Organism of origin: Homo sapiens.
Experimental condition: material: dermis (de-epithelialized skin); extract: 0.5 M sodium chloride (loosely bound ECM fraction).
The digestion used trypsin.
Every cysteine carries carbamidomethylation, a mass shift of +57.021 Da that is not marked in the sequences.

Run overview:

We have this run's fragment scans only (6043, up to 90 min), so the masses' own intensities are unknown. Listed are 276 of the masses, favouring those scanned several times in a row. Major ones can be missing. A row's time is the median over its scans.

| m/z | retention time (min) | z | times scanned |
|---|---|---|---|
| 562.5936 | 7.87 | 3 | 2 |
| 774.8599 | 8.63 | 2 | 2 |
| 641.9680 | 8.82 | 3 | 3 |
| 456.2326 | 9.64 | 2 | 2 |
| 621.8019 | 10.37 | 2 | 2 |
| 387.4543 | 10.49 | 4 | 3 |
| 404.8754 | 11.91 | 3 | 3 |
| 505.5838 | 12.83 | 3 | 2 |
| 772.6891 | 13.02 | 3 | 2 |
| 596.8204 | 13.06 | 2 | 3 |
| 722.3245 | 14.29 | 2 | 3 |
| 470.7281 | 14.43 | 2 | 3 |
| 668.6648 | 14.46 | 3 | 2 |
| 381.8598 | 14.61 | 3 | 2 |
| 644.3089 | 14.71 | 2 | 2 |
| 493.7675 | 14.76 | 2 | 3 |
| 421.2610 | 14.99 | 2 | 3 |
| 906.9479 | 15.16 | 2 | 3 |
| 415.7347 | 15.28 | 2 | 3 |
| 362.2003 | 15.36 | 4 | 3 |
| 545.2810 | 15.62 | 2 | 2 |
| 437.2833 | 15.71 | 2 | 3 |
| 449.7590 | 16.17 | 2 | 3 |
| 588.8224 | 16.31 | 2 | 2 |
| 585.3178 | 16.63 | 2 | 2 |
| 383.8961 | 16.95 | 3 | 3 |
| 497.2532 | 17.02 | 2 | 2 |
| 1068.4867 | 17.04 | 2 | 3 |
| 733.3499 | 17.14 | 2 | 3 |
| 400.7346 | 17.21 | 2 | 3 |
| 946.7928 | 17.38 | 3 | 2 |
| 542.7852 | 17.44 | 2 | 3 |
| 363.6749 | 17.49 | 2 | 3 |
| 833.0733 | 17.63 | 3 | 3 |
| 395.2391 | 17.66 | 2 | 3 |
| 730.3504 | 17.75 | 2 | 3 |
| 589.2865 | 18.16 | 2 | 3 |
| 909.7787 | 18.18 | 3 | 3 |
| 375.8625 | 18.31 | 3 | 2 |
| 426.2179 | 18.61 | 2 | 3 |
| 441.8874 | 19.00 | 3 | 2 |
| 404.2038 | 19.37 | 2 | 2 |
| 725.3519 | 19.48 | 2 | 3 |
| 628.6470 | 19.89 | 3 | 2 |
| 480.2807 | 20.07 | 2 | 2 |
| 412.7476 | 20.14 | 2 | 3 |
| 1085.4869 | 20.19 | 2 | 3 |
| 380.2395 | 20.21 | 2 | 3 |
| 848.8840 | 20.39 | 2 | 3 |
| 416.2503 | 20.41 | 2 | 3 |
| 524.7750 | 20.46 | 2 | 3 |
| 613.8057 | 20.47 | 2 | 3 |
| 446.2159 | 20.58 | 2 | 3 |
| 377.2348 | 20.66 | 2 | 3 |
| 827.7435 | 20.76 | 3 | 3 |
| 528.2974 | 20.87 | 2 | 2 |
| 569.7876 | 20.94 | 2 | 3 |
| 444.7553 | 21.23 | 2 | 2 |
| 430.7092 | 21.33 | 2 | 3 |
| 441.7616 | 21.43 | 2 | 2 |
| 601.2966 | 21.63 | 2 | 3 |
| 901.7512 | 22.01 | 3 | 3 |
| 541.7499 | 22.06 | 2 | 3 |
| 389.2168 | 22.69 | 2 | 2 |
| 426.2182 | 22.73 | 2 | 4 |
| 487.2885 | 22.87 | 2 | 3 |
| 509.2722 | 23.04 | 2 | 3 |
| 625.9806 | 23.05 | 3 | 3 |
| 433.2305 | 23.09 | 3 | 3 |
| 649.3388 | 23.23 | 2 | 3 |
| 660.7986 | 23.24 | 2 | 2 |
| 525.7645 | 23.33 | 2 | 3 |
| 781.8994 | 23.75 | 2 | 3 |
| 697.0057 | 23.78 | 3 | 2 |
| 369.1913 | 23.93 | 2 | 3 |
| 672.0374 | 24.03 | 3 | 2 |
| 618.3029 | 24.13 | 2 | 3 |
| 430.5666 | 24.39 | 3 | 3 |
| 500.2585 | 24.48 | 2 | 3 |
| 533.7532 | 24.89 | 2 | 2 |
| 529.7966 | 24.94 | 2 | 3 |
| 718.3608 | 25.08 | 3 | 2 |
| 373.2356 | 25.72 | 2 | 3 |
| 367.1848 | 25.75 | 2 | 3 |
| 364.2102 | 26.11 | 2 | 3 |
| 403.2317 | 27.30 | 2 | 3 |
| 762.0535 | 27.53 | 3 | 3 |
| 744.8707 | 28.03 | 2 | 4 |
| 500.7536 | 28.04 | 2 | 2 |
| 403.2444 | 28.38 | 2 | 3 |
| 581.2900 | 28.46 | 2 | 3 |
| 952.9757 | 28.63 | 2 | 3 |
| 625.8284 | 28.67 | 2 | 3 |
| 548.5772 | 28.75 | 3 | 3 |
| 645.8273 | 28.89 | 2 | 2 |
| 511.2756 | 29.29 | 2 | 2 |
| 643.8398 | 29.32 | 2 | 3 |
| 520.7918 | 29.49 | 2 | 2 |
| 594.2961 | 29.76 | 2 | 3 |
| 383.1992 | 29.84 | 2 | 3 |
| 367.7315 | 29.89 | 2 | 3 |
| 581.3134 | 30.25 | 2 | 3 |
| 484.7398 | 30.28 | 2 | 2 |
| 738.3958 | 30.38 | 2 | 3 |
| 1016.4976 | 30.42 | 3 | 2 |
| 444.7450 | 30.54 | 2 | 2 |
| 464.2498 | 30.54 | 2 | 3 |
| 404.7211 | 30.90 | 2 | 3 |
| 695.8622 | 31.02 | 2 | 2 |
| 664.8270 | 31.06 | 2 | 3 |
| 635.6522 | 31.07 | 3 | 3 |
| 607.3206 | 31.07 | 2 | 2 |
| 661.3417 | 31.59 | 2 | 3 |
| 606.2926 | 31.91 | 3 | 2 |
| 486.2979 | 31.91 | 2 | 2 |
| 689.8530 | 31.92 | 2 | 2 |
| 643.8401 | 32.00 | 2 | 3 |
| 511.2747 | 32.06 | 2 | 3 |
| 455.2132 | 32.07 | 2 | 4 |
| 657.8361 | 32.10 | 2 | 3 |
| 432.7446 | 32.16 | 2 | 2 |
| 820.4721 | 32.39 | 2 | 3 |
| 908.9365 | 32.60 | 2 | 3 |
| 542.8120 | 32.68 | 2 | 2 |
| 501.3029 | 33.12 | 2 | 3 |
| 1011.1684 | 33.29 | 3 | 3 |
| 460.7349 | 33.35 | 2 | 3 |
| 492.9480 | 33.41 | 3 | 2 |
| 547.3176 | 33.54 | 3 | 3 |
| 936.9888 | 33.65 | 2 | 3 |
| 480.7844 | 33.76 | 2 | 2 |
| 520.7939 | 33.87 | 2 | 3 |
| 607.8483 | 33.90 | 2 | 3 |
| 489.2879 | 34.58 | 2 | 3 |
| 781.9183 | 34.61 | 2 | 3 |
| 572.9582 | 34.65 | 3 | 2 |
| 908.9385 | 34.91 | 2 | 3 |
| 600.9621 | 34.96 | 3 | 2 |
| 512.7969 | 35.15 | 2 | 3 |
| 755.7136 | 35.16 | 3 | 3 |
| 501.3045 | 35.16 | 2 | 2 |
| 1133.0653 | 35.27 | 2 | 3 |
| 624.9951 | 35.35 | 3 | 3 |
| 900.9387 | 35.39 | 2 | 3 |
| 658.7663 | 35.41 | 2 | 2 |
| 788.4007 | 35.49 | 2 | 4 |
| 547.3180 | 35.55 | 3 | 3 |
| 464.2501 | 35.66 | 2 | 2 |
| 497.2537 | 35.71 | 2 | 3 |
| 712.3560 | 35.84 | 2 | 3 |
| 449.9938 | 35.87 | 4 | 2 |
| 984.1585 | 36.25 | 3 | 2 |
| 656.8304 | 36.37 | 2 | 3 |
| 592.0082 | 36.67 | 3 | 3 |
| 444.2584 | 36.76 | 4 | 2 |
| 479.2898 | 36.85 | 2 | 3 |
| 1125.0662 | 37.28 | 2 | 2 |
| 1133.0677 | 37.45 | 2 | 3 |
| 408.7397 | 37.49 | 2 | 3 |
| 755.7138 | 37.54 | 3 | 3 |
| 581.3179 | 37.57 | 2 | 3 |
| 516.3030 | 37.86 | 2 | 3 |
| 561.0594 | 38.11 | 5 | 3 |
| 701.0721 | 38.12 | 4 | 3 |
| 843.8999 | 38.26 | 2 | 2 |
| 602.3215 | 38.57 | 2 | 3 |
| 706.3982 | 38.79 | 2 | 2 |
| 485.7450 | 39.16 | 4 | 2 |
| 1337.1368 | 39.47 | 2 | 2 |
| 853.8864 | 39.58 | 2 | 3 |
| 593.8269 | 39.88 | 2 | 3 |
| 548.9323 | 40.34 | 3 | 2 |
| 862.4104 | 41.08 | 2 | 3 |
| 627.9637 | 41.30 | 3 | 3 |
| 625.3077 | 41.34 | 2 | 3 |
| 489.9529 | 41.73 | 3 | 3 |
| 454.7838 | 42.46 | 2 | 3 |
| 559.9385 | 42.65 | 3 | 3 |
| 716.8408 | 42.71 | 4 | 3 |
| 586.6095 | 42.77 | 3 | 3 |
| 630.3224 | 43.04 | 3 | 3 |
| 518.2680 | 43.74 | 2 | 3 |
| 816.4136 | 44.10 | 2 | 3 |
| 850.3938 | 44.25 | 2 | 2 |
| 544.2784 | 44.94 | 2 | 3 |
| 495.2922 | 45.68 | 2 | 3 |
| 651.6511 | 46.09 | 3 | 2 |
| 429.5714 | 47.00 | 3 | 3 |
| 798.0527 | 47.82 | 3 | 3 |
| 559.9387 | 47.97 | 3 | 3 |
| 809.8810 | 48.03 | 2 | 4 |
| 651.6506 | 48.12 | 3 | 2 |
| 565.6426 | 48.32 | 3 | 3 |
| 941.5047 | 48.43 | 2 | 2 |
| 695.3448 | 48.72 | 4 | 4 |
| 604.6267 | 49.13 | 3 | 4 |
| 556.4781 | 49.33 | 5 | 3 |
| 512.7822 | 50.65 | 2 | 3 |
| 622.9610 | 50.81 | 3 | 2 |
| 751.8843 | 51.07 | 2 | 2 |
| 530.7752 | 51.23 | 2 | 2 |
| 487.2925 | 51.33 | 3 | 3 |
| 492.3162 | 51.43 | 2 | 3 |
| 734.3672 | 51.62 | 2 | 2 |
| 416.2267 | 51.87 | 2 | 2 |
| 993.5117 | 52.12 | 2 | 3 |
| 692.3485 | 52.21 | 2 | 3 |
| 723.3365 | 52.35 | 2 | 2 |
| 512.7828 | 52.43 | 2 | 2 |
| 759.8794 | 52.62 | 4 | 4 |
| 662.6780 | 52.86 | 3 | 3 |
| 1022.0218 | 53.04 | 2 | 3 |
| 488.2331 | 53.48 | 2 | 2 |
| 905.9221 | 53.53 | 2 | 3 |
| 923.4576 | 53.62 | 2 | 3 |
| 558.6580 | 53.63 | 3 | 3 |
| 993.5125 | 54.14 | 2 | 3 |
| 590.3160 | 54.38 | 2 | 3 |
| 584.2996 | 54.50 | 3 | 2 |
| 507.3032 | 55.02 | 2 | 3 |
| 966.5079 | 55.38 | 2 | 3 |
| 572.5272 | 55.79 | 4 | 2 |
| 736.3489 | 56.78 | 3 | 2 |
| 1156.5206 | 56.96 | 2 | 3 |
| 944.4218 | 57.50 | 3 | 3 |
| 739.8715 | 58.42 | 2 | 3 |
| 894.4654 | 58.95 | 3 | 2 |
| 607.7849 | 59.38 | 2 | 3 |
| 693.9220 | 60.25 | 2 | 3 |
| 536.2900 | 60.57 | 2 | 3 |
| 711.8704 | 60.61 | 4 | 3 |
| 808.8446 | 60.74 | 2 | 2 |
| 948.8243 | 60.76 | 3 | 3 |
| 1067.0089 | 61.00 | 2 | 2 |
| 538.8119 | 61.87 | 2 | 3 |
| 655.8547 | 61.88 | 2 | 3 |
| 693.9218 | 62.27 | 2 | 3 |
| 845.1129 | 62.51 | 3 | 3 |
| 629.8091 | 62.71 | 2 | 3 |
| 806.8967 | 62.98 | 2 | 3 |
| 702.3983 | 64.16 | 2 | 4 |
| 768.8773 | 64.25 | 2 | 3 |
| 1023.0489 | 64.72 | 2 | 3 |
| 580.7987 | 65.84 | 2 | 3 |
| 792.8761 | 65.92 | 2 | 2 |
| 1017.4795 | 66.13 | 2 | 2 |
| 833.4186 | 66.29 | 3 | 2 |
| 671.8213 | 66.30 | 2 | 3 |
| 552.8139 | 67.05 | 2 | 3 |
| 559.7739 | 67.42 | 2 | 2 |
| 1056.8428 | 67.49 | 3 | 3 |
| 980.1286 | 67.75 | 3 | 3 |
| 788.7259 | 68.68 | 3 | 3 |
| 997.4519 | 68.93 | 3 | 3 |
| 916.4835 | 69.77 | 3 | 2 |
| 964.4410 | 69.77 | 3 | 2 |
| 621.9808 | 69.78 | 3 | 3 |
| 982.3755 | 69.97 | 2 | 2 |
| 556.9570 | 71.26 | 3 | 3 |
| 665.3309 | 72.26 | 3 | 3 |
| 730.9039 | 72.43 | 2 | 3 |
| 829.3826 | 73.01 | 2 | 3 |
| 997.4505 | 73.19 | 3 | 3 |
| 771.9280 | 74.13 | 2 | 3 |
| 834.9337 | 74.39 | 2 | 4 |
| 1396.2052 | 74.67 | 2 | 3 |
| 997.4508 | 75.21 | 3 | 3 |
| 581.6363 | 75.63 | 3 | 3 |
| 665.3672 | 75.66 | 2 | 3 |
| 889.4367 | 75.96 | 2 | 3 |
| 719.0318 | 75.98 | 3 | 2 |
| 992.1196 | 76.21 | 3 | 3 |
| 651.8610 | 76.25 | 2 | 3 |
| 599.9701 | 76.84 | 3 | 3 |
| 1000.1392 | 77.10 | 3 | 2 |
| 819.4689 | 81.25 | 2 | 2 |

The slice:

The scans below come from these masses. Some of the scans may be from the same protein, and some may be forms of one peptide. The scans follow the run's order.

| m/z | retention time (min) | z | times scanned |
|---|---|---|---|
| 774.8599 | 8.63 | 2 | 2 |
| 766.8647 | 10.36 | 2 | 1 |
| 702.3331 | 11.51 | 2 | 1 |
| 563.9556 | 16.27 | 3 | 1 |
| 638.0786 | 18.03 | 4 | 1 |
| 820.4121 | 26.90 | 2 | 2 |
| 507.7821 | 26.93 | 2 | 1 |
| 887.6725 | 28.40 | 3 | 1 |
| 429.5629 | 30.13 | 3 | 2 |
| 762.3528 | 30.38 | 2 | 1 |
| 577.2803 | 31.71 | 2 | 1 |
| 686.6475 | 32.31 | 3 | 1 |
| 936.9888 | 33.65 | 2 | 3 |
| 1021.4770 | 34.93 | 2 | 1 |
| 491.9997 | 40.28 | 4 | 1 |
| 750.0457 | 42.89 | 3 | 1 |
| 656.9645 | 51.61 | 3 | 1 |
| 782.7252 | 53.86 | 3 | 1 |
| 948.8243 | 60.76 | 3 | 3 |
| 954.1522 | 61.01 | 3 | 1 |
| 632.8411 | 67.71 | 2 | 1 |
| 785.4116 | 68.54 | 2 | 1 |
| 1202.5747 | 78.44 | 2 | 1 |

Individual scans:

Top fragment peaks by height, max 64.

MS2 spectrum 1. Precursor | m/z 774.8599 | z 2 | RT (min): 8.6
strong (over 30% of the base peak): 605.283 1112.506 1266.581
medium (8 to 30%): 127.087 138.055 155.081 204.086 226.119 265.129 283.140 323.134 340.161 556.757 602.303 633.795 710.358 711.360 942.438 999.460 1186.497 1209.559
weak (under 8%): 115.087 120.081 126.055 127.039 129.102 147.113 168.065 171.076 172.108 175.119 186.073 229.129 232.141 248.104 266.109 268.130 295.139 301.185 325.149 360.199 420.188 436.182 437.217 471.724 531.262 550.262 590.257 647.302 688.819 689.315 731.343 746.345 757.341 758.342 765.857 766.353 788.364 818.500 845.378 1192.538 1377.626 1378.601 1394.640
Potential peptides:
* GPQGPP[Oxidation]GPGGEAGNQGR - fairly confident
Ions assigned: 605.283 -> y13^2, 1112.506 -> y12, 1266.581 -> y14, 1209.559 -> y13, 127.087 -> a2, 942.438 -> y10, 155.081 -> b2, 633.795 -> y14^2, 999.460 -> y11, 556.757 -> y12^2, 340.161 -> b4, 226.119 -> PQ internal, 602.303 -> y6, 323.134 -> b4-NH3, 283.140 -> b3, 265.129 -> b3-H2O, 766.353 -> p-NH3^2, 531.262 -> y5, 420.188 -> b5-NH3, 1394.640 -> y15, 746.345 -> y16^2, 232.141 -> y2, 788.364 -> y8, 590.257 -> b7-NH3, 1377.626 -> y15-NH3, 171.076 -> P[Oxidation]G internal, 437.217 -> b5, 175.119 -> y1, 765.857 -> p-H2O^2, 325.149 -> GPP[Oxidation]G internal, 845.378 -> y9, 689.315 -> y15-NH3^2, 268.130 -> GPP[Oxidation] internal, 471.724 -> y10^2, 731.343 -> y7, 360.199 -> y3, 688.819 -> y15-H2O^2, 1192.538 -> y13-NH3, 550.262 -> b6

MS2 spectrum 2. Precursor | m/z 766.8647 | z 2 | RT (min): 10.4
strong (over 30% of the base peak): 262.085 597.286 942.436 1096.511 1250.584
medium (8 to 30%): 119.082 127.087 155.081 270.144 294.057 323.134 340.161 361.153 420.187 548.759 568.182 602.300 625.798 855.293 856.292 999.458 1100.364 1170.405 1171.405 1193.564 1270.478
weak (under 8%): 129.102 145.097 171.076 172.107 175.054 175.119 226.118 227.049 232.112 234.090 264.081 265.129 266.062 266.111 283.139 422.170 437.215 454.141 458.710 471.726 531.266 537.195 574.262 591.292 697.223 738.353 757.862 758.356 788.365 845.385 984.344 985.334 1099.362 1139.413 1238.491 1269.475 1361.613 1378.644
Against scan 1, the neutral mass is about 15.99 Da lighter. The peaks in common include scan 1's y1, y5, y6, y8, y9, y10, y10^2 and y11. Moved by the same mass, divided by the ion's charge: scan 1's y12 to 1096.511, y12^2 to 548.759, y13 to 1193.564, y13^2 to 597.286, y14 to 1250.584.
Potential peptides:
* GPQGPPGPGGEAGNQGR - confident
Ions assigned: 597.286 -> y13^2, 1096.511 -> y12, 1250.584 -> y14, 942.436 -> y10, 1193.564 -> y13, 127.087 -> a2, 155.081 -> b2, 625.798 -> y14^2, 999.458 -> y11, 548.759 -> y12^2, 340.161 -> b4, 602.300 -> y6, 323.134 -> b4-NH3, 420.187 -> b5-NH3, 758.356 -> p-NH3^2, 226.118 -> PQ internal, 265.129 -> b3-H2O, 738.353 -> y16^2, 283.139 -> b3, 1378.644 -> y15, 788.365 -> y8, 175.119 -> y1, 591.292 -> b7, 531.266 -> y5, 845.385 -> y9, 471.726 -> y10^2, 574.262 -> b7-NH3, 266.111 -> b3-NH3, 757.862 -> p-H2O^2, 1361.613 -> y15-NH3, 437.215 -> b5

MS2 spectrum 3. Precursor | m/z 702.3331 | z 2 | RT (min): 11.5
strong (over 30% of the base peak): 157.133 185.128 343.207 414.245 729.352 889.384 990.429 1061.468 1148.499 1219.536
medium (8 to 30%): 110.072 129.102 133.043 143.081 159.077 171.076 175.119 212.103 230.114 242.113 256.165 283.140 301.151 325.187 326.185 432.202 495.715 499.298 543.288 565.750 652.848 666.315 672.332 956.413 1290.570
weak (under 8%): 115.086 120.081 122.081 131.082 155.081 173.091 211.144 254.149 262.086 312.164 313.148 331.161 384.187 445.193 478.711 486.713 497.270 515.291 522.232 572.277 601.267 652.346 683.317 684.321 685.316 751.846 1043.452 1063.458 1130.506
Potential peptides:
* IAASATCGEEAPAR - confident
Ions assigned: 185.128 -> b2, 990.429 -> b10, 889.384 -> y8, 729.352 -> y7, 157.133 -> a2, 1148.499 -> y11, 343.207 -> y3, 414.245 -> y4, 1219.536 -> y12, 256.165 -> b3, 325.187 -> b4-H2O, 175.119 -> y1, 543.288 -> y5, 212.103 -> AAS-H2O internal, 159.077 -> AS internal, 565.750 -> y11-H2O^2, 672.332 -> y6, 301.151 -> AASA internal, 230.114 -> AAS internal, 1290.570 -> y13, 143.081 -> AA internal, 326.185 -> y3-NH3, 133.043 -> imm C(cam), 495.715 -> y9^2, 445.193 -> y8^2, 601.267 -> y12-H2O^2, 131.082 -> AS-CO internal, 486.713 -> y9-H2O^2, 522.232 -> y10-H2O^2, 173.091 -> AT internal, 155.081 -> AT-H2O internal, 115.086 -> AA-CO internal, 1043.452 -> b11-H2O, 262.086 -> TC internal, 331.161 -> ASAT internal, 497.270 -> b6-H2O

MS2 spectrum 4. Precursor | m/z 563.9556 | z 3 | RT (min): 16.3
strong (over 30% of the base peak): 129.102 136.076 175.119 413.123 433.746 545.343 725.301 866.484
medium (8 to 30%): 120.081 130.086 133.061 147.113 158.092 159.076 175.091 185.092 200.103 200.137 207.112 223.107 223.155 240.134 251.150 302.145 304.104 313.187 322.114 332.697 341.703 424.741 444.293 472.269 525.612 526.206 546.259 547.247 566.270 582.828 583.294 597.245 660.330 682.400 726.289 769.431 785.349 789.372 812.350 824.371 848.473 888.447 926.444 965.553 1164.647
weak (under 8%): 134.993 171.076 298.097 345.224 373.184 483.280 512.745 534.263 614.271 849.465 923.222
Potential peptides:
* DCHLAQVPSHTVVAR - confident
Ions assigned: 866.484 -> y8, 545.343 -> y5, 413.123 -> b3, 433.746 -> y8^2, 175.119 -> y1, 725.301 -> b6, 200.103 -> AQ internal, 769.431 -> y7, 341.703 -> y6^2, 597.245 -> b5, 824.371 -> b7, 444.293 -> y4, 526.206 -> b4, 313.187 -> LAQ internal, 682.400 -> y6, 251.150 -> HL internal, 424.741 -> y8-H2O^2, 848.473 -> y8-H2O, 472.269 -> y13^3, 332.697 -> y6-H2O^2, 582.828 -> y11^2, 965.553 -> y9, 525.612 -> y14^3, 223.155 -> HL-CO internal, 1164.647 -> y11, 158.092 -> y1-NH3, 185.092 -> PS internal, 298.097 -> CH internal, 483.280 -> y9^2, 345.224 -> y3, 849.465 -> y8-NH3

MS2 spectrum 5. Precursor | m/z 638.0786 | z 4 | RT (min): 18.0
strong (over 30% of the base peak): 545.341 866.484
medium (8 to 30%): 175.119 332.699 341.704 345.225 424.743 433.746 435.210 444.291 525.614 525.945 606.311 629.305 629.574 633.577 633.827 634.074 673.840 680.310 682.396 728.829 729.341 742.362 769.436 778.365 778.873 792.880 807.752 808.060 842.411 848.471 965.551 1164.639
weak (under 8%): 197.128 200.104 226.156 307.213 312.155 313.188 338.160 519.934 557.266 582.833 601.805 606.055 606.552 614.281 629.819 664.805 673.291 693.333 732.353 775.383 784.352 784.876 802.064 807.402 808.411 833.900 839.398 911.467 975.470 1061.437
Relative to scan 4, this peptide measures about 859.44 Da heavier. Shared peaks include scan 4's y6^2, y7, y8, y8^2, y9, y11, y11^2 and y14^3.
Potential peptides:
* KPVDEYKDCHLAQVPSHTVVAR - confident
Ions assigned: 866.484 -> y8, 545.341 -> y5, 633.827 -> p-NH3^4, 634.074 -> p-NH3^4 isotope, 433.746 -> y8^2, 444.291 -> y4, 633.577 -> p-H2O^4, 769.436 -> y7, 606.311 -> y21^4 isotope, 842.411 -> b14^2, 807.752 -> y21^3, 341.704 -> y6^2, 525.945 -> y14^3 isotope, 792.880 -> b13^2, 525.614 -> y14^3, 424.743 -> y8-H2O^2, 965.551 -> y9, 175.119 -> y1, 1164.639 -> y11, 848.471 -> y8-H2O, 742.362 -> y19^3, 345.225 -> y3, 682.396 -> y6, 332.699 -> y6-H2O^2, 775.383 -> y20^3, 313.188 -> LAQ internal, 833.900 -> b14-NH3^2, 693.333 -> b11^2, 606.055 -> y21^4, 312.155 -> PVD internal, 200.104 -> AQ internal, 307.213 -> b3-H2O, 732.353 -> b6, 226.156 -> b2, 582.833 -> y11^2, 784.352 -> b13-NH3^2, 197.128 -> PV internal, 975.470 -> b8

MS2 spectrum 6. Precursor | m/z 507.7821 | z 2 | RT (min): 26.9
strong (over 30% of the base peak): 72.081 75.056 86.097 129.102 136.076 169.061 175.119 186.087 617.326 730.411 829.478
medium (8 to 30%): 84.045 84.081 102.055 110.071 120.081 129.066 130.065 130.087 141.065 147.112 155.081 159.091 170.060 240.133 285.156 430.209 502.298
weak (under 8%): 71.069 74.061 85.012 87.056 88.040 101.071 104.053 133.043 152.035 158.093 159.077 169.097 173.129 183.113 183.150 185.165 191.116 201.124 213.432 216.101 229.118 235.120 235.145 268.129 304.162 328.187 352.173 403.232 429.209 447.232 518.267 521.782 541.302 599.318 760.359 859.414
Potential peptides:
* GQVLDVVER - confident
Ions assigned: 186.087 -> b2, 86.097 -> imm L/I, 730.411 -> y6, 72.081 -> imm V, 617.326 -> y5, 829.478 -> y7, 169.061 -> b2-NH3, 175.119 -> y1, 502.298 -> y4, 285.156 -> b3, 84.045 -> imm E-H2O, 102.055 -> imm E, 101.071 -> imm Q, 403.232 -> y3, 158.093 -> a2, 229.118 -> LD internal, 88.040 -> imm D, 201.124 -> LD-CO internal, 304.162 -> y2, 599.318 -> y5-H2O, 328.187 -> VLD internal, 268.129 -> b3-NH3

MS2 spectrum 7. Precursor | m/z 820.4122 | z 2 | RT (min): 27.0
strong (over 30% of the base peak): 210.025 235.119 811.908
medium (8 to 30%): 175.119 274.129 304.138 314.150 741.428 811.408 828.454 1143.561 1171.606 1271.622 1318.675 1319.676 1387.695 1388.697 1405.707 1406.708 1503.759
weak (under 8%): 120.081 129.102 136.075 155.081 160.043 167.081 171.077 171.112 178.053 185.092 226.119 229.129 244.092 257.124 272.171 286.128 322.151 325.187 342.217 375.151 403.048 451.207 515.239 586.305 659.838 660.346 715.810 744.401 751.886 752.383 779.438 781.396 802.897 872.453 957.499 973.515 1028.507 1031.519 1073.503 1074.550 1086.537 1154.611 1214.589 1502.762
Potential peptides:
* HPSFPTTQQLNVDR - confident
Ions assigned: 235.119 -> b2, 811.908 -> p-NH3^2, 1171.606 -> y10, 811.408 -> p-H2O^2, 1406.708 -> y12 isotope, 1405.707 -> y12, 175.119 -> y1, 1388.697 -> y12-H2O isotope, 1387.695 -> y12-H2O, 1319.676 -> y11 isotope, 1318.675 -> y11, 1503.759 -> y13 isotope, 304.138 -> b3-H2O, 586.305 -> y10^2, 1502.762 -> y13, 120.081 -> imm F, 185.092 -> PS internal, 257.124 -> QQ internal, 167.081 -> PS-H2O internal, 1074.550 -> y9, 973.515 -> y8, 659.838 -> y11^2, 751.886 -> y13^2, 451.207 -> b4-H2O, 872.453 -> y7, 744.401 -> y6, 322.151 -> b3, 229.129 -> QQ-CO internal

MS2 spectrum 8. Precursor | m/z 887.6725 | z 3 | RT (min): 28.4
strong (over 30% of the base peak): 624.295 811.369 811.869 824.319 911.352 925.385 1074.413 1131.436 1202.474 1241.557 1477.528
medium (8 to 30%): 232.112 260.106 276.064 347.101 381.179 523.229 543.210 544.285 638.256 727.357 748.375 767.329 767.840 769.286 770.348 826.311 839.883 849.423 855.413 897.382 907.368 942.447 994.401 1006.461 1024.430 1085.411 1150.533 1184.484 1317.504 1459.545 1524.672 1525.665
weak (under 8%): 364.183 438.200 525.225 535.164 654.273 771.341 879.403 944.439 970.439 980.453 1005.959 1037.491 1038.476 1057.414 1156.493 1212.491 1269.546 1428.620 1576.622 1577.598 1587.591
Potential peptides:
* GHGLCEDGVCVCDAGYSGEDCSTR - confident
Ions assigned: 911.352 -> y8, 1131.436 -> y10, 824.319 -> y7, 925.385 -> b9, 1074.413 -> y9, 1202.474 -> y11, 1477.528 -> y13, 1085.411 -> b10, 1317.504 -> y12, 1184.484 -> b11, 523.229 -> y4, 638.256 -> y5, 826.311 -> b8, 276.064 -> CD internal, 232.112 -> VC-CO internal, 769.286 -> b7, 543.210 -> b10^2, 260.106 -> VC internal, 1459.545 -> b13, 347.101 -> CDA internal, 907.368 -> b9-H2O, 897.382 -> a9, 535.164 -> CVCD internal, 1587.591 -> b15, 654.273 -> b6, 1057.414 -> a10, 525.225 -> b5, 1156.493 -> a11

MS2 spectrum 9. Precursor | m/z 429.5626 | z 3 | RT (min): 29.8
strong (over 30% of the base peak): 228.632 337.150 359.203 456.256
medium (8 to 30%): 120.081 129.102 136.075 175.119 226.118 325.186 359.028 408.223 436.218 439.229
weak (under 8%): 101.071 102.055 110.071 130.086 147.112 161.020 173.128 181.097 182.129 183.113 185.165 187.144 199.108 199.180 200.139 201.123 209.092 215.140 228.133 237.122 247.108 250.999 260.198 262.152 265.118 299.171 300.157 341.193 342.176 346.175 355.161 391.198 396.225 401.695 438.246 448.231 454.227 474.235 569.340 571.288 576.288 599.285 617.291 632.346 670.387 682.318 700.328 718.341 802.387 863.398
Potential peptides:
* EPQVYTLPPSR - confident
Ions assigned: 456.256 -> y4, 359.203 -> y3, 337.150 -> b3-H2O, 228.632 -> y4^2, 436.218 -> b4-H2O, 136.075 -> imm Y, 175.119 -> y1, 408.223 -> y7-H2O^2, 226.118 -> PQ internal, 325.186 -> PQV internal, 439.229 -> y4-NH3, 700.328 -> b6-H2O, 101.071 -> imm Q, 200.139 -> QV-CO internal, 209.092 -> b2-H2O, 265.118 -> YT internal, 342.176 -> y3-NH3, 438.246 -> y4-H2O, 454.227 -> b4, 569.340 -> y5, 237.122 -> YT-CO internal, 102.055 -> a1, 718.341 -> b6, 187.144 -> TL-CO internal, 228.133 -> QV internal, 247.108 -> YT-H2O internal, 262.152 -> y2, 355.161 -> b3, 670.387 -> y6, 617.291 -> b5, 599.285 -> b5-H2O, 199.108 -> a2, 391.198 -> QVY internal, 341.193 -> y3-H2O, 215.140 -> TL internal

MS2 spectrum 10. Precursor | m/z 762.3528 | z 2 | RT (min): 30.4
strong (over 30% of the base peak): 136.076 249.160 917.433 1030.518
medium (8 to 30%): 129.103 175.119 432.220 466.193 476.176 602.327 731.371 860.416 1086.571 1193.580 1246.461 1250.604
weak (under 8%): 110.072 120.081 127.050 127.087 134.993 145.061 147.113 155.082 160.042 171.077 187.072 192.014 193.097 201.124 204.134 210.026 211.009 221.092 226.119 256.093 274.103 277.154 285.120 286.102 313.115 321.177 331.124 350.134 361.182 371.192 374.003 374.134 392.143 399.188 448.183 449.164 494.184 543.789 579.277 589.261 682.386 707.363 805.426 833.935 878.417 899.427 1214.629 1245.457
Potential peptides:
* GSEGYLGEEGIAGER - confident
Ions assigned: 917.433 -> y9, 1030.518 -> y10, 136.076 -> imm Y, 249.160 -> YL-CO internal, 602.327 -> y6, 731.371 -> y7, 1250.604 -> y12, 466.193 -> a5, 432.220 -> y4, 860.416 -> y8, 175.119 -> y1, 1193.580 -> y11, 476.176 -> b5-H2O, 361.182 -> y3, 187.072 -> EG internal, 193.097 -> GY-CO internal, 145.061 -> b2, 331.124 -> b4, 277.154 -> YL internal, 313.115 -> b4-H2O, 256.093 -> b3-H2O, 221.092 -> GY internal, 589.261 -> b6-H2O, 350.134 -> EGY internal, 274.103 -> b3, 494.184 -> b5, 127.050 -> b2-H2O, 371.192 -> EGIA internal, 899.427 -> y9-H2O

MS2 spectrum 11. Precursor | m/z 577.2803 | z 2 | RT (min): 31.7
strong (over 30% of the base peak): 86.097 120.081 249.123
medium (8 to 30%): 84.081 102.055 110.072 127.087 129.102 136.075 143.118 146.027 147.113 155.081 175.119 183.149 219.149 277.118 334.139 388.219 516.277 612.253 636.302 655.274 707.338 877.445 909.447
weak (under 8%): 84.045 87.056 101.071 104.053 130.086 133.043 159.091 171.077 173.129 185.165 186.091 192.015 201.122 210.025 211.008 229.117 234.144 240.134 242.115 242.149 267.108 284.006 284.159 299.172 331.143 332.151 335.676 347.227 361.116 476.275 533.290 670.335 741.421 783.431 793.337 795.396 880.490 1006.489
Potential peptides:
* FEGIACEISK - confident
Ions assigned: 120.081 -> imm F, 86.097 -> imm L/I, 249.123 -> a2, 877.445 -> y8, 277.118 -> b2, 707.338 -> y6, 129.102 -> y1-H2O, 334.139 -> b3, 147.113 -> y1, 84.081 -> imm K-NH3, 102.055 -> imm E, 636.302 -> y5, 361.116 -> ACE internal, 133.043 -> imm C(cam), 84.045 -> imm E-H2O, 234.144 -> y2, 347.227 -> y3, 242.149 -> GIA internal, 201.122 -> IS internal, 130.086 -> y1-NH3, 476.275 -> y4, 173.129 -> IS-CO internal, 1006.489 -> y9

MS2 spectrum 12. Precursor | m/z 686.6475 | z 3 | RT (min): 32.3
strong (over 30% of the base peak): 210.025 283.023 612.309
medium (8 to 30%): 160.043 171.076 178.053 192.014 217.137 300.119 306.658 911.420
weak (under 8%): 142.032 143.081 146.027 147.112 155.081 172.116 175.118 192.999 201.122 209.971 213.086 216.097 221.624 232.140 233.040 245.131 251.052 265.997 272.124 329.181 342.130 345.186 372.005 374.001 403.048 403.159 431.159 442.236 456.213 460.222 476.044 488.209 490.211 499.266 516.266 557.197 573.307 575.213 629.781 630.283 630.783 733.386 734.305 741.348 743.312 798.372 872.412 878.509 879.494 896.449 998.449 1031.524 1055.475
Potential peptides:
* MISAGLP[Oxidation]GEMGSP[Oxidation]GEP[Oxidation]GPP[Oxidation]GR - leaning
Ions assigned: 612.309 -> y6, 911.420 -> y9, 300.119 -> P[Oxidation]GE internal, 217.137 -> a2, 306.658 -> y6^2, 456.213 -> y9^2, 1055.475 -> y11, 460.222 -> b5, 798.372 -> y8, 442.236 -> y4, 232.140 -> y2, 499.266 -> y5, 221.624 -> y4^2, 575.213 -> P[Oxidation]GEMGS internal, 431.159 -> P[Oxidation]GEM internal, 573.307 -> b6, 872.412 -> b9, 175.118 -> y1, 345.186 -> y3, 245.131 -> b2, 998.449 -> y10, 216.097 -> SAG internal, 743.312 -> y15^2, 734.305 -> y15-H2O^2, 741.348 -> y7, 329.181 -> ISAG internal

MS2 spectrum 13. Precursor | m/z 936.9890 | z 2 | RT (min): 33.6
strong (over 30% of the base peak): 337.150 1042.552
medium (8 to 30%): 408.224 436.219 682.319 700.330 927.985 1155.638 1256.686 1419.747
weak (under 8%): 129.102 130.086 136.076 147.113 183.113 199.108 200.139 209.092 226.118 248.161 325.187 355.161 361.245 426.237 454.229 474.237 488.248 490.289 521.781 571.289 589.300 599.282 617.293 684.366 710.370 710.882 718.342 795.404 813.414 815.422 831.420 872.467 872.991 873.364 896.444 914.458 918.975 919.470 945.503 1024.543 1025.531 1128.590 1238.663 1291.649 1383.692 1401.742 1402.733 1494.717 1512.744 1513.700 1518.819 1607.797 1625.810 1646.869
Against scan 9, this peptide measures about 586.30 Da heavier. Shared peaks include that scan's b3, b4, b5 and b6. Moved by the same mass, divided by the ion's charge: that scan's y3 to 945.503 (y8 here), y4 to 1042.552 (y9 here), y4^2 to 521.781 (y9^2 here), y5 to 1155.638 (y10 here), y6 to 1256.686 (y11 here).
Potential peptides:
* EPQVYTLPPSRDELTK - confident
Ions assigned: 1042.552 -> y9, 337.150 -> b3-H2O, 1419.747 -> y12, 436.219 -> b4-H2O, 1256.686 -> y11, 927.985 -> p-H2O^2, 682.319 -> PPSRDE internal, 1155.638 -> y10, 700.330 -> b6-H2O, 325.187 -> PQV internal, 226.118 -> PQ internal, 1025.531 -> b9, 1518.819 -> y13, 248.161 -> y2, 1024.543 -> y9-H2O, 945.503 -> y8, 599.282 -> b5-H2O, 355.161 -> b3, 813.414 -> b14^2, 454.229 -> b4, 872.467 -> y15^2, 147.113 -> y1, 617.293 -> b5, 521.781 -> y9^2, 589.300 -> a5, 488.248 -> PQVY internal, 831.420 -> b7, 718.342 -> b6, 209.092 -> b2-H2O, 815.422 -> y14-NH3^2, 1607.797 -> b14-H2O, 136.076 -> imm Y, 361.245 -> y3, 490.289 -> y4, 1646.869 -> y14, 129.102 -> y1-H2O, 1625.810 -> b14, 199.108 -> a2, 130.086 -> y1-NH3, 1494.717 -> b13-H2O, 1402.733 -> y12-NH3, 1401.742 -> y12-H2O, 1383.692 -> b12, 1238.663 -> y11-H2O, 426.237 -> a4, 1512.744 -> b13

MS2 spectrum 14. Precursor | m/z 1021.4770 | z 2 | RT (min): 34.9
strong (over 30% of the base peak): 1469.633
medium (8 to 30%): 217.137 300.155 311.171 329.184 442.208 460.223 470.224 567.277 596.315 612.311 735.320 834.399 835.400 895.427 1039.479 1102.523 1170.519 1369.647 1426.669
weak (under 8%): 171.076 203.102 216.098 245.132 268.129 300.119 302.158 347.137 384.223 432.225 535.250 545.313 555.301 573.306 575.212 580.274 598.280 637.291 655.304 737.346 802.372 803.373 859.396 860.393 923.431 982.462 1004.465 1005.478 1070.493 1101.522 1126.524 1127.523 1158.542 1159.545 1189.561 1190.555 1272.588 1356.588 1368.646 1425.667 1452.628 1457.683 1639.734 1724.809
Potential peptides:
* MISAGLP[Oxidation]GEMGSP[Oxidation]GEP[Oxidation]GPPGR - doubtful
* MISAGLP[Oxidation]GEMGSP[Oxidation]GEPGPP[Oxidation]GR - doubtful
* MISAGLP[Oxidation]GEMGSPGEP[Oxidation]GPP[Oxidation]GR - doubtful
Ions assigned for the leading candidate: 1469.633 -> y15, 895.427 -> y9, 596.315 -> y6, 1039.479 -> y11, 460.223 -> b5, 735.320 -> y15^2, 1170.519 -> y12, 442.208 -> b5-H2O, 329.184 -> ISAG internal, 217.137 -> a2, 1639.734 -> y17, 545.313 -> a6, 300.119 -> P[Oxidation]GE internal, 216.098 -> SAG internal, 982.462 -> y10, 1356.588 -> y14, 268.129 -> P[Oxidation]GP internal, 245.132 -> b2, 575.212 -> P[Oxidation]GEMGS internal, 171.076 -> P[Oxidation]G internal, 432.225 -> a5, 573.306 -> b6, 555.301 -> b6-H2O

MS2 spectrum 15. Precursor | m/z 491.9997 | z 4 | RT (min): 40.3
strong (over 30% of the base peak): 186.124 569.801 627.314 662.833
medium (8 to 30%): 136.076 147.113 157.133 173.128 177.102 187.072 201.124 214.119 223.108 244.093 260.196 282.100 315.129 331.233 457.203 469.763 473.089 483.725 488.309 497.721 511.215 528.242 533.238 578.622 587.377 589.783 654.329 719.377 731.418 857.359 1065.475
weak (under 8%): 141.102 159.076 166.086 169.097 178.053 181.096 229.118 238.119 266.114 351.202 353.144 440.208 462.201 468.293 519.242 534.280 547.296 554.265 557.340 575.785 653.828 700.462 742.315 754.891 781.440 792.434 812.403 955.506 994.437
Potential peptides:
* NVQDAIADAEQRGEHALK - confident
Ions assigned: 662.833 -> y12^2, 627.314 -> y11^2, 186.124 -> a2, 569.801 -> y10^2, 147.113 -> y1, 528.242 -> b5, 457.203 -> b4, 214.119 -> b2, 315.129 -> QDA internal, 719.377 -> y13^2, 260.196 -> y2, 511.215 -> b5-NH3, 244.093 -> QD internal, 469.763 -> y8^2, 654.329 -> y12-NH3^2, 331.233 -> y3, 187.072 -> DA internal, 754.891 -> y14^2, 159.076 -> DA-CO internal, 653.828 -> y12-H2O^2, 812.403 -> y15^2, 534.280 -> y9^2, 468.293 -> y4

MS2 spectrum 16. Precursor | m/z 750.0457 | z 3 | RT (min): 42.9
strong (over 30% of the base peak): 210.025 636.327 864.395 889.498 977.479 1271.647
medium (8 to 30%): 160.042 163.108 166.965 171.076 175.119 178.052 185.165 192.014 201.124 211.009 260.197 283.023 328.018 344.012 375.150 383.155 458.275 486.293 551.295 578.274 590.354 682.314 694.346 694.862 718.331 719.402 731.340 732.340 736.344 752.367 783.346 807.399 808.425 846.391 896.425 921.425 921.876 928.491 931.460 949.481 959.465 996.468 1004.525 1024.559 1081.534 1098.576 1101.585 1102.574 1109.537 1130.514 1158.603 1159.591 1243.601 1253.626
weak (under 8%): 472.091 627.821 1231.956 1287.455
Potential peptides: unknown

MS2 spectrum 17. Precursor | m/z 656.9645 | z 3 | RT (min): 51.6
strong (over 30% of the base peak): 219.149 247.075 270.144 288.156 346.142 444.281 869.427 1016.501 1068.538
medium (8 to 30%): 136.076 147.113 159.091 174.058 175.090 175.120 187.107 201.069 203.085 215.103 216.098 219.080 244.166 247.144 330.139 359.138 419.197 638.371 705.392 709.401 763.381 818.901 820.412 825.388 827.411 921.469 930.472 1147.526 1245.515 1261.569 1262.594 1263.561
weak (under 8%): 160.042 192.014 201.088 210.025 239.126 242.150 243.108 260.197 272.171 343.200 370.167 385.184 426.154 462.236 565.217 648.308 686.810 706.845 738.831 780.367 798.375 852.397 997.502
Potential peptides:
* MDVFSQNMFCAGHPSLK - confident
Ions assigned: 247.075 -> b2, 444.281 -> y4, 219.149 -> VF-CO internal, 869.427 -> y8, 1016.501 -> y9, 346.142 -> b3, 709.401 -> y7, 219.080 -> a2, 247.144 -> VF internal, 1261.569 -> y11, 216.098 -> SQ internal, 147.113 -> y1, 1147.526 -> y10, 638.371 -> y6, 330.139 -> SQN internal, 187.107 -> DV-CO internal, 215.103 -> DV internal, 686.810 -> y12-NH3^2, 738.831 -> y13^2, 260.197 -> y2, 426.154 -> CAGH internal, 462.236 -> VFSQ internal, 852.397 -> y8-NH3, 243.108 -> QN internal

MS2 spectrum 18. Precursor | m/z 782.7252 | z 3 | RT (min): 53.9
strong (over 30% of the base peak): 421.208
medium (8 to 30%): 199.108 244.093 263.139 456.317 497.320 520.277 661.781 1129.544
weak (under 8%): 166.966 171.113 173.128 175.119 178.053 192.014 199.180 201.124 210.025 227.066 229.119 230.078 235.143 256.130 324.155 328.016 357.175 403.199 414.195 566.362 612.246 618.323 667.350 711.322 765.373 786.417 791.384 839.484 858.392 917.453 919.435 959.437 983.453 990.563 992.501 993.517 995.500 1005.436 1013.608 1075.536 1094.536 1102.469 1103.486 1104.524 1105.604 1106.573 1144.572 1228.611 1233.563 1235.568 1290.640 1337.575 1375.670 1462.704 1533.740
Potential peptides:
* DQIGVSGGVASFVCQATGDPKPR - confident
Ions assigned: 497.320 -> y4, 244.093 -> b2, 1129.544 -> y10, 175.119 -> y1, 917.453 -> y18^2, 1228.611 -> y11, 995.500 -> y20^2, 1462.704 -> y13, 1533.740 -> y14, 414.195 -> b4, 357.175 -> b3, 1375.670 -> y12, 227.066 -> b2-NH3

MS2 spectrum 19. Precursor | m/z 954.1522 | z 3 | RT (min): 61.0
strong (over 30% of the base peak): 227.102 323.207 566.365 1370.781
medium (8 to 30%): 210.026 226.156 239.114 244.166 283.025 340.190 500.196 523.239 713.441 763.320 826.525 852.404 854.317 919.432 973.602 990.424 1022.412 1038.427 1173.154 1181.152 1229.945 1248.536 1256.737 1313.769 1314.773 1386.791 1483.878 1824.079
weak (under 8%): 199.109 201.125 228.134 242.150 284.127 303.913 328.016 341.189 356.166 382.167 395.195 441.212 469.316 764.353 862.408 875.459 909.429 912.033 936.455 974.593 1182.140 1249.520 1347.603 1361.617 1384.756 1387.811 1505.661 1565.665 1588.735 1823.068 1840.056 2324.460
Potential peptides:
* THTCPPCP[Oxidation]APELLGGPSVFLFPPKPK - doubtful
* THTCPP[Oxidation]CPAPELLGGPSVFLFPPKPK - doubtful
* THTCP[Oxidation]PCPAPELLGGPSVFLFPPKPK - doubtful
Ions assigned for the leading candidate: 566.365 -> y5, 1370.781 -> y13, 323.207 -> PPK internal, 227.102 -> PE internal, 973.602 -> y8, 1256.737 -> y11, 340.190 -> PEL internal, 244.166 -> y2, 239.114 -> b2, 854.317 -> b7, 1483.878 -> y14, 713.441 -> y6, 500.196 -> b4, 1314.773 -> y12 isotope, 1038.427 -> b9, 1313.769 -> y12, 226.156 -> y2-H2O, 826.525 -> y7, 1181.152 -> y22^2, 199.109 -> PE-CO internal, 469.316 -> y4, 228.134 -> LGG internal, 912.033 -> y17^2, 1823.068 -> y17

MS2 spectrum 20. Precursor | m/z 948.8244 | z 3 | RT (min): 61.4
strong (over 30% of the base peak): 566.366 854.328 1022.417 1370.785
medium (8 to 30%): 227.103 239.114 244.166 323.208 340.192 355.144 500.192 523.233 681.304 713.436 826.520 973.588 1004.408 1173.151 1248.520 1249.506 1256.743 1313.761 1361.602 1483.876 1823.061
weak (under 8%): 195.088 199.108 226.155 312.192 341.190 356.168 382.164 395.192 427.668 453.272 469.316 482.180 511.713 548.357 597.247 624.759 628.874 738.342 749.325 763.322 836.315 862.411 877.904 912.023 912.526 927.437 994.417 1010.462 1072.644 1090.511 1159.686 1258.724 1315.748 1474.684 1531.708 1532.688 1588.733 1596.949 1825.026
Potential peptides:
* THTCPPCPAPELLGGPSVFLFPPKPK - confident
Ions assigned: 566.366 -> y5, 1370.785 -> y13, 1022.417 -> b9, 854.328 -> b7, 323.208 -> PPK internal, 227.103 -> PE internal, 973.588 -> y8, 1256.743 -> y11, 1173.151 -> y22^2, 239.114 -> b2, 1313.761 -> y12, 713.436 -> y6, 523.233 -> PPCPA internal, 1823.061 -> y17, 1483.876 -> y14, 500.192 -> b4, 1248.520 -> b11, 1361.602 -> b12, 244.166 -> y2, 355.144 -> CPP internal, 826.520 -> y7, 681.304 -> b12^2, 1004.408 -> b9-H2O, 395.192 -> PAPE internal, 1588.733 -> b15, 511.713 -> b9^2, 624.759 -> b11^2, 912.526 -> y17^2 isotope, 482.180 -> b4-H2O, 1531.708 -> b14, 226.155 -> y2-H2O, 1474.684 -> b13, 912.023 -> y17^2, 1596.949 -> y15, 199.108 -> PE-CO internal, 836.315 -> b7-H2O, 453.272 -> PELL internal, 469.316 -> y4, 427.668 -> b7^2, 1072.644 -> y9, 628.874 -> y11^2, 597.247 -> b5, 877.904 -> b17-H2O^2, 1159.686 -> y10, 927.437 -> b18-H2O^2

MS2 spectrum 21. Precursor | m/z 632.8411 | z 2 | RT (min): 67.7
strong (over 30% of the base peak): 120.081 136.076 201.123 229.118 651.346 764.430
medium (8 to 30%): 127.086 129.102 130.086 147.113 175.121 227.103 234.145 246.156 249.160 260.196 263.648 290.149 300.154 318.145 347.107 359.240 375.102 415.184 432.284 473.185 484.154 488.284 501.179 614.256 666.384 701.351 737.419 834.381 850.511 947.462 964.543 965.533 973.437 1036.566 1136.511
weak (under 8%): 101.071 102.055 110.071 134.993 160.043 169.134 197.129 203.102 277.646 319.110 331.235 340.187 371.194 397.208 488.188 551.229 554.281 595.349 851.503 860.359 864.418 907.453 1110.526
Potential peptides:
* DLADLAAYTALK - confident
Ions assigned: 201.123 -> a2, 136.076 -> imm Y, 229.118 -> b2, 737.419 -> y7, 147.113 -> y1, 130.086 -> y1-NH3, 129.102 -> y1-H2O, 1036.566 -> y10, 666.384 -> y6, 300.154 -> b3, 965.533 -> y9, 415.184 -> b4, 260.196 -> y2, 432.284 -> y4, 850.511 -> y8, 595.349 -> y5, 331.235 -> y3, 371.194 -> ADLA internal

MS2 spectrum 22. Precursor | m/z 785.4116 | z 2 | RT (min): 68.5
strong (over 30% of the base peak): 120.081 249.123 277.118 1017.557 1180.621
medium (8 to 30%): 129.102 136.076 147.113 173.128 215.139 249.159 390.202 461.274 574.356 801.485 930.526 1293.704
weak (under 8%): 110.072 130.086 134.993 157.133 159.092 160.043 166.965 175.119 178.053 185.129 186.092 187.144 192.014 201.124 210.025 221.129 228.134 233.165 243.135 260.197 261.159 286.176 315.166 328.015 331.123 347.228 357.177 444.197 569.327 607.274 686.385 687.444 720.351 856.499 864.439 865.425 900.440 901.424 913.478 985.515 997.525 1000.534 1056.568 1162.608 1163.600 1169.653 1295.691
Potential peptides:
* FEIYSENILNSLK - confident
Ions assigned: 277.118 -> b2, 249.123 -> a2, 120.081 -> imm F, 1017.557 -> y9, 1180.621 -> y10, 136.076 -> imm Y, 574.356 -> y5, 390.202 -> b3, 461.274 -> y4, 1293.704 -> y11, 801.485 -> y7, 930.526 -> y8, 147.113 -> y1, 173.128 -> SL-CO internal, 129.102 -> y1-H2O, 215.139 -> EI-CO internal, 347.228 -> y3, 201.124 -> SL internal, 1163.600 -> y10-NH3, 687.444 -> y6, 1000.534 -> y9-NH3, 130.086 -> y1-NH3, 1162.608 -> y10-H2O, 228.134 -> NI internal, 357.177 -> ENI internal, 331.123 -> SEN internal, 315.166 -> LNS internal, 243.135 -> EI internal, 260.197 -> y2

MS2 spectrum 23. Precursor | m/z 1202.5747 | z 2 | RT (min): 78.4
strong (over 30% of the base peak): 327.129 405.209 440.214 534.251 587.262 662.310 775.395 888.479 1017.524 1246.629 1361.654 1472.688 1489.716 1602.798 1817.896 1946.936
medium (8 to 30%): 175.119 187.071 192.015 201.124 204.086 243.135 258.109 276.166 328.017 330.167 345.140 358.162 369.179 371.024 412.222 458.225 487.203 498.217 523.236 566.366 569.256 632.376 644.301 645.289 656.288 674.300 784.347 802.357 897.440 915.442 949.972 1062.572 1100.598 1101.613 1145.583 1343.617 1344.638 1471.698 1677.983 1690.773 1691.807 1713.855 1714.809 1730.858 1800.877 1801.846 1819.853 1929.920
Potential peptides:
* DAASLESQLQDTQELLQEETR - confident
Ions assigned: 1489.716 -> y12, 1602.798 -> y13, 1361.654 -> y11, 1817.896 -> y15, 775.395 -> y6, 662.310 -> y5, 1246.629 -> y10, 534.251 -> y4, 327.129 -> b4-H2O, 888.479 -> y7, 440.214 -> b5-H2O, 1017.524 -> y8, 1472.688 -> y12-NH3, 405.209 -> y3, 1946.936 -> y16, 587.262 -> b6, 276.166 -> y2, 915.442 -> b9, 345.140 -> b4, 1145.583 -> y9, 1730.858 -> y14, 569.256 -> b6-H2O, 175.119 -> y1, 258.109 -> b3, 458.225 -> b5, 187.071 -> b2, 1800.877 -> y15-NH3, 802.357 -> b8, 1471.698 -> y12-H2O, 784.347 -> b8-H2O, 656.288 -> b7-H2O, 1344.638 -> y11-NH3, 674.300 -> b7, 897.440 -> b9-H2O, 1929.920 -> y16-NH3, 201.124 -> SL internal, 243.135 -> LE internal, 644.301 -> y5-H2O, 330.167 -> SLE internal, 645.289 -> y5-NH3

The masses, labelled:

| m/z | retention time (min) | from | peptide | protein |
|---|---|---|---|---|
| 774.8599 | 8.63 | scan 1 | GPQGPP[Oxidation]GPGGEAGNQGR | COL6A6 |
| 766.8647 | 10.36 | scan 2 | GPQGPPGPGGEAGNQGR | COL6A6 |
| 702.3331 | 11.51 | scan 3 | IAASATCGEEAPAR | LAMA5 |
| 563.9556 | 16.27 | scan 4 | DCHLAQVPSHTVVAR | TF |
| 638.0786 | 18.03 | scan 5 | KPVDEYKDCHLAQVPSHTVVAR | TF |
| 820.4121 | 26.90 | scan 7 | HPSFPTTQQLNVDR | NID2 |
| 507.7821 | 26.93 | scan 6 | GQVLDVVER | LAMB2 |
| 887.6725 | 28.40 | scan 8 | GHGLCEDGVCVCDAGYSGEDCSTR | TNXB |
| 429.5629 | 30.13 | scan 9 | EPQVYTLPPSR | Immunoglobulin gamma-1 heavy chain (P0DOX5) (or a close relative) |
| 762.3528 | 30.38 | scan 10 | GSEGYLGEEGIAGER | COL6A6 |
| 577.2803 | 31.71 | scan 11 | FEGIACEISK | C9 |
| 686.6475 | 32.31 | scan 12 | MISAGLP[Oxidation]GEMGSP[Oxidation]GEP[Oxidation]GPP[Oxidation]GR (uncertain) | COL6A6, if the peptide is right |
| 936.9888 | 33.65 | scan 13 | EPQVYTLPPSRDELTK | Immunoglobulin gamma-1 heavy chain (P0DOX5) (or a close relative) |
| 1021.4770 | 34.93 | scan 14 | MISAGLP[Oxidation]GEMGSP[Oxidation]GEP[Oxidation]GPPGR (only a guess) | COL6A6, if the peptide is right |
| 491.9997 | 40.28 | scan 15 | NVQDAIADAEQRGEHALK | KRT2 (or a close relative) |
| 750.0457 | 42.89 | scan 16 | unassigned | - |
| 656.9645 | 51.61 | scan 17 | MDVFSQNMFCAGHPSLK | C1R |
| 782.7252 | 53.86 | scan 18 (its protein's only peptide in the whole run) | DQIGVSGGVASFVCQATGDPKPR | PTPRS (rests on one peptide) |
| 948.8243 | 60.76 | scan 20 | THTCPPCPAPELLGGPSVFLFPPKPK | Immunoglobulin gamma-1 heavy chain (P0DOX5) (or a close relative) |
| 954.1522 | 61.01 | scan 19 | THTCPPCP[Oxidation]APELLGGPSVFLFPPKPK (only a guess) | Immunoglobulin gamma-1 heavy chain (P0DOX5) (or a close relative), if the peptide is right |
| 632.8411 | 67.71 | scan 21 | DLADLAAYTALK | LAMA5 |
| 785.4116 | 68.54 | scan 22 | FEIYSENILNSLK | COL6A6 |
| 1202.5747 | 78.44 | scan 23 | DAASLESQLQDTQELLQEETR | MYH10 |

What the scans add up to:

- Scans 1, 2, 10 and 22: 3 peptides of Collagen alpha-6(VI) chain (COL6A6, A6NMZ7). These scans cover residues 1254-1266, 1413-1427 and 1603-1619 of its 2263 residues. Scans 12 and 14 may belong here too.
- Scans 3 and 21: 2 peptides of Laminin subunit alpha-5 (LAMA5, O15230). These scans cover residues 58-71 and 2752-2763 of its 3695 residues.
- Scans 4 and 5: 2 peptides of Serotransferrin (TF, P02787). These scans cover residues 252-273 of its 698 residues.
- Scans 9, 13 and 20: 3 peptides of Immunoglobulin gamma-1 heavy chain (P0DOX5). These scans cover residues 225-250 and 347-362 of its 449 residues. Each could also come from a close relative. Scan 19 may belong here too.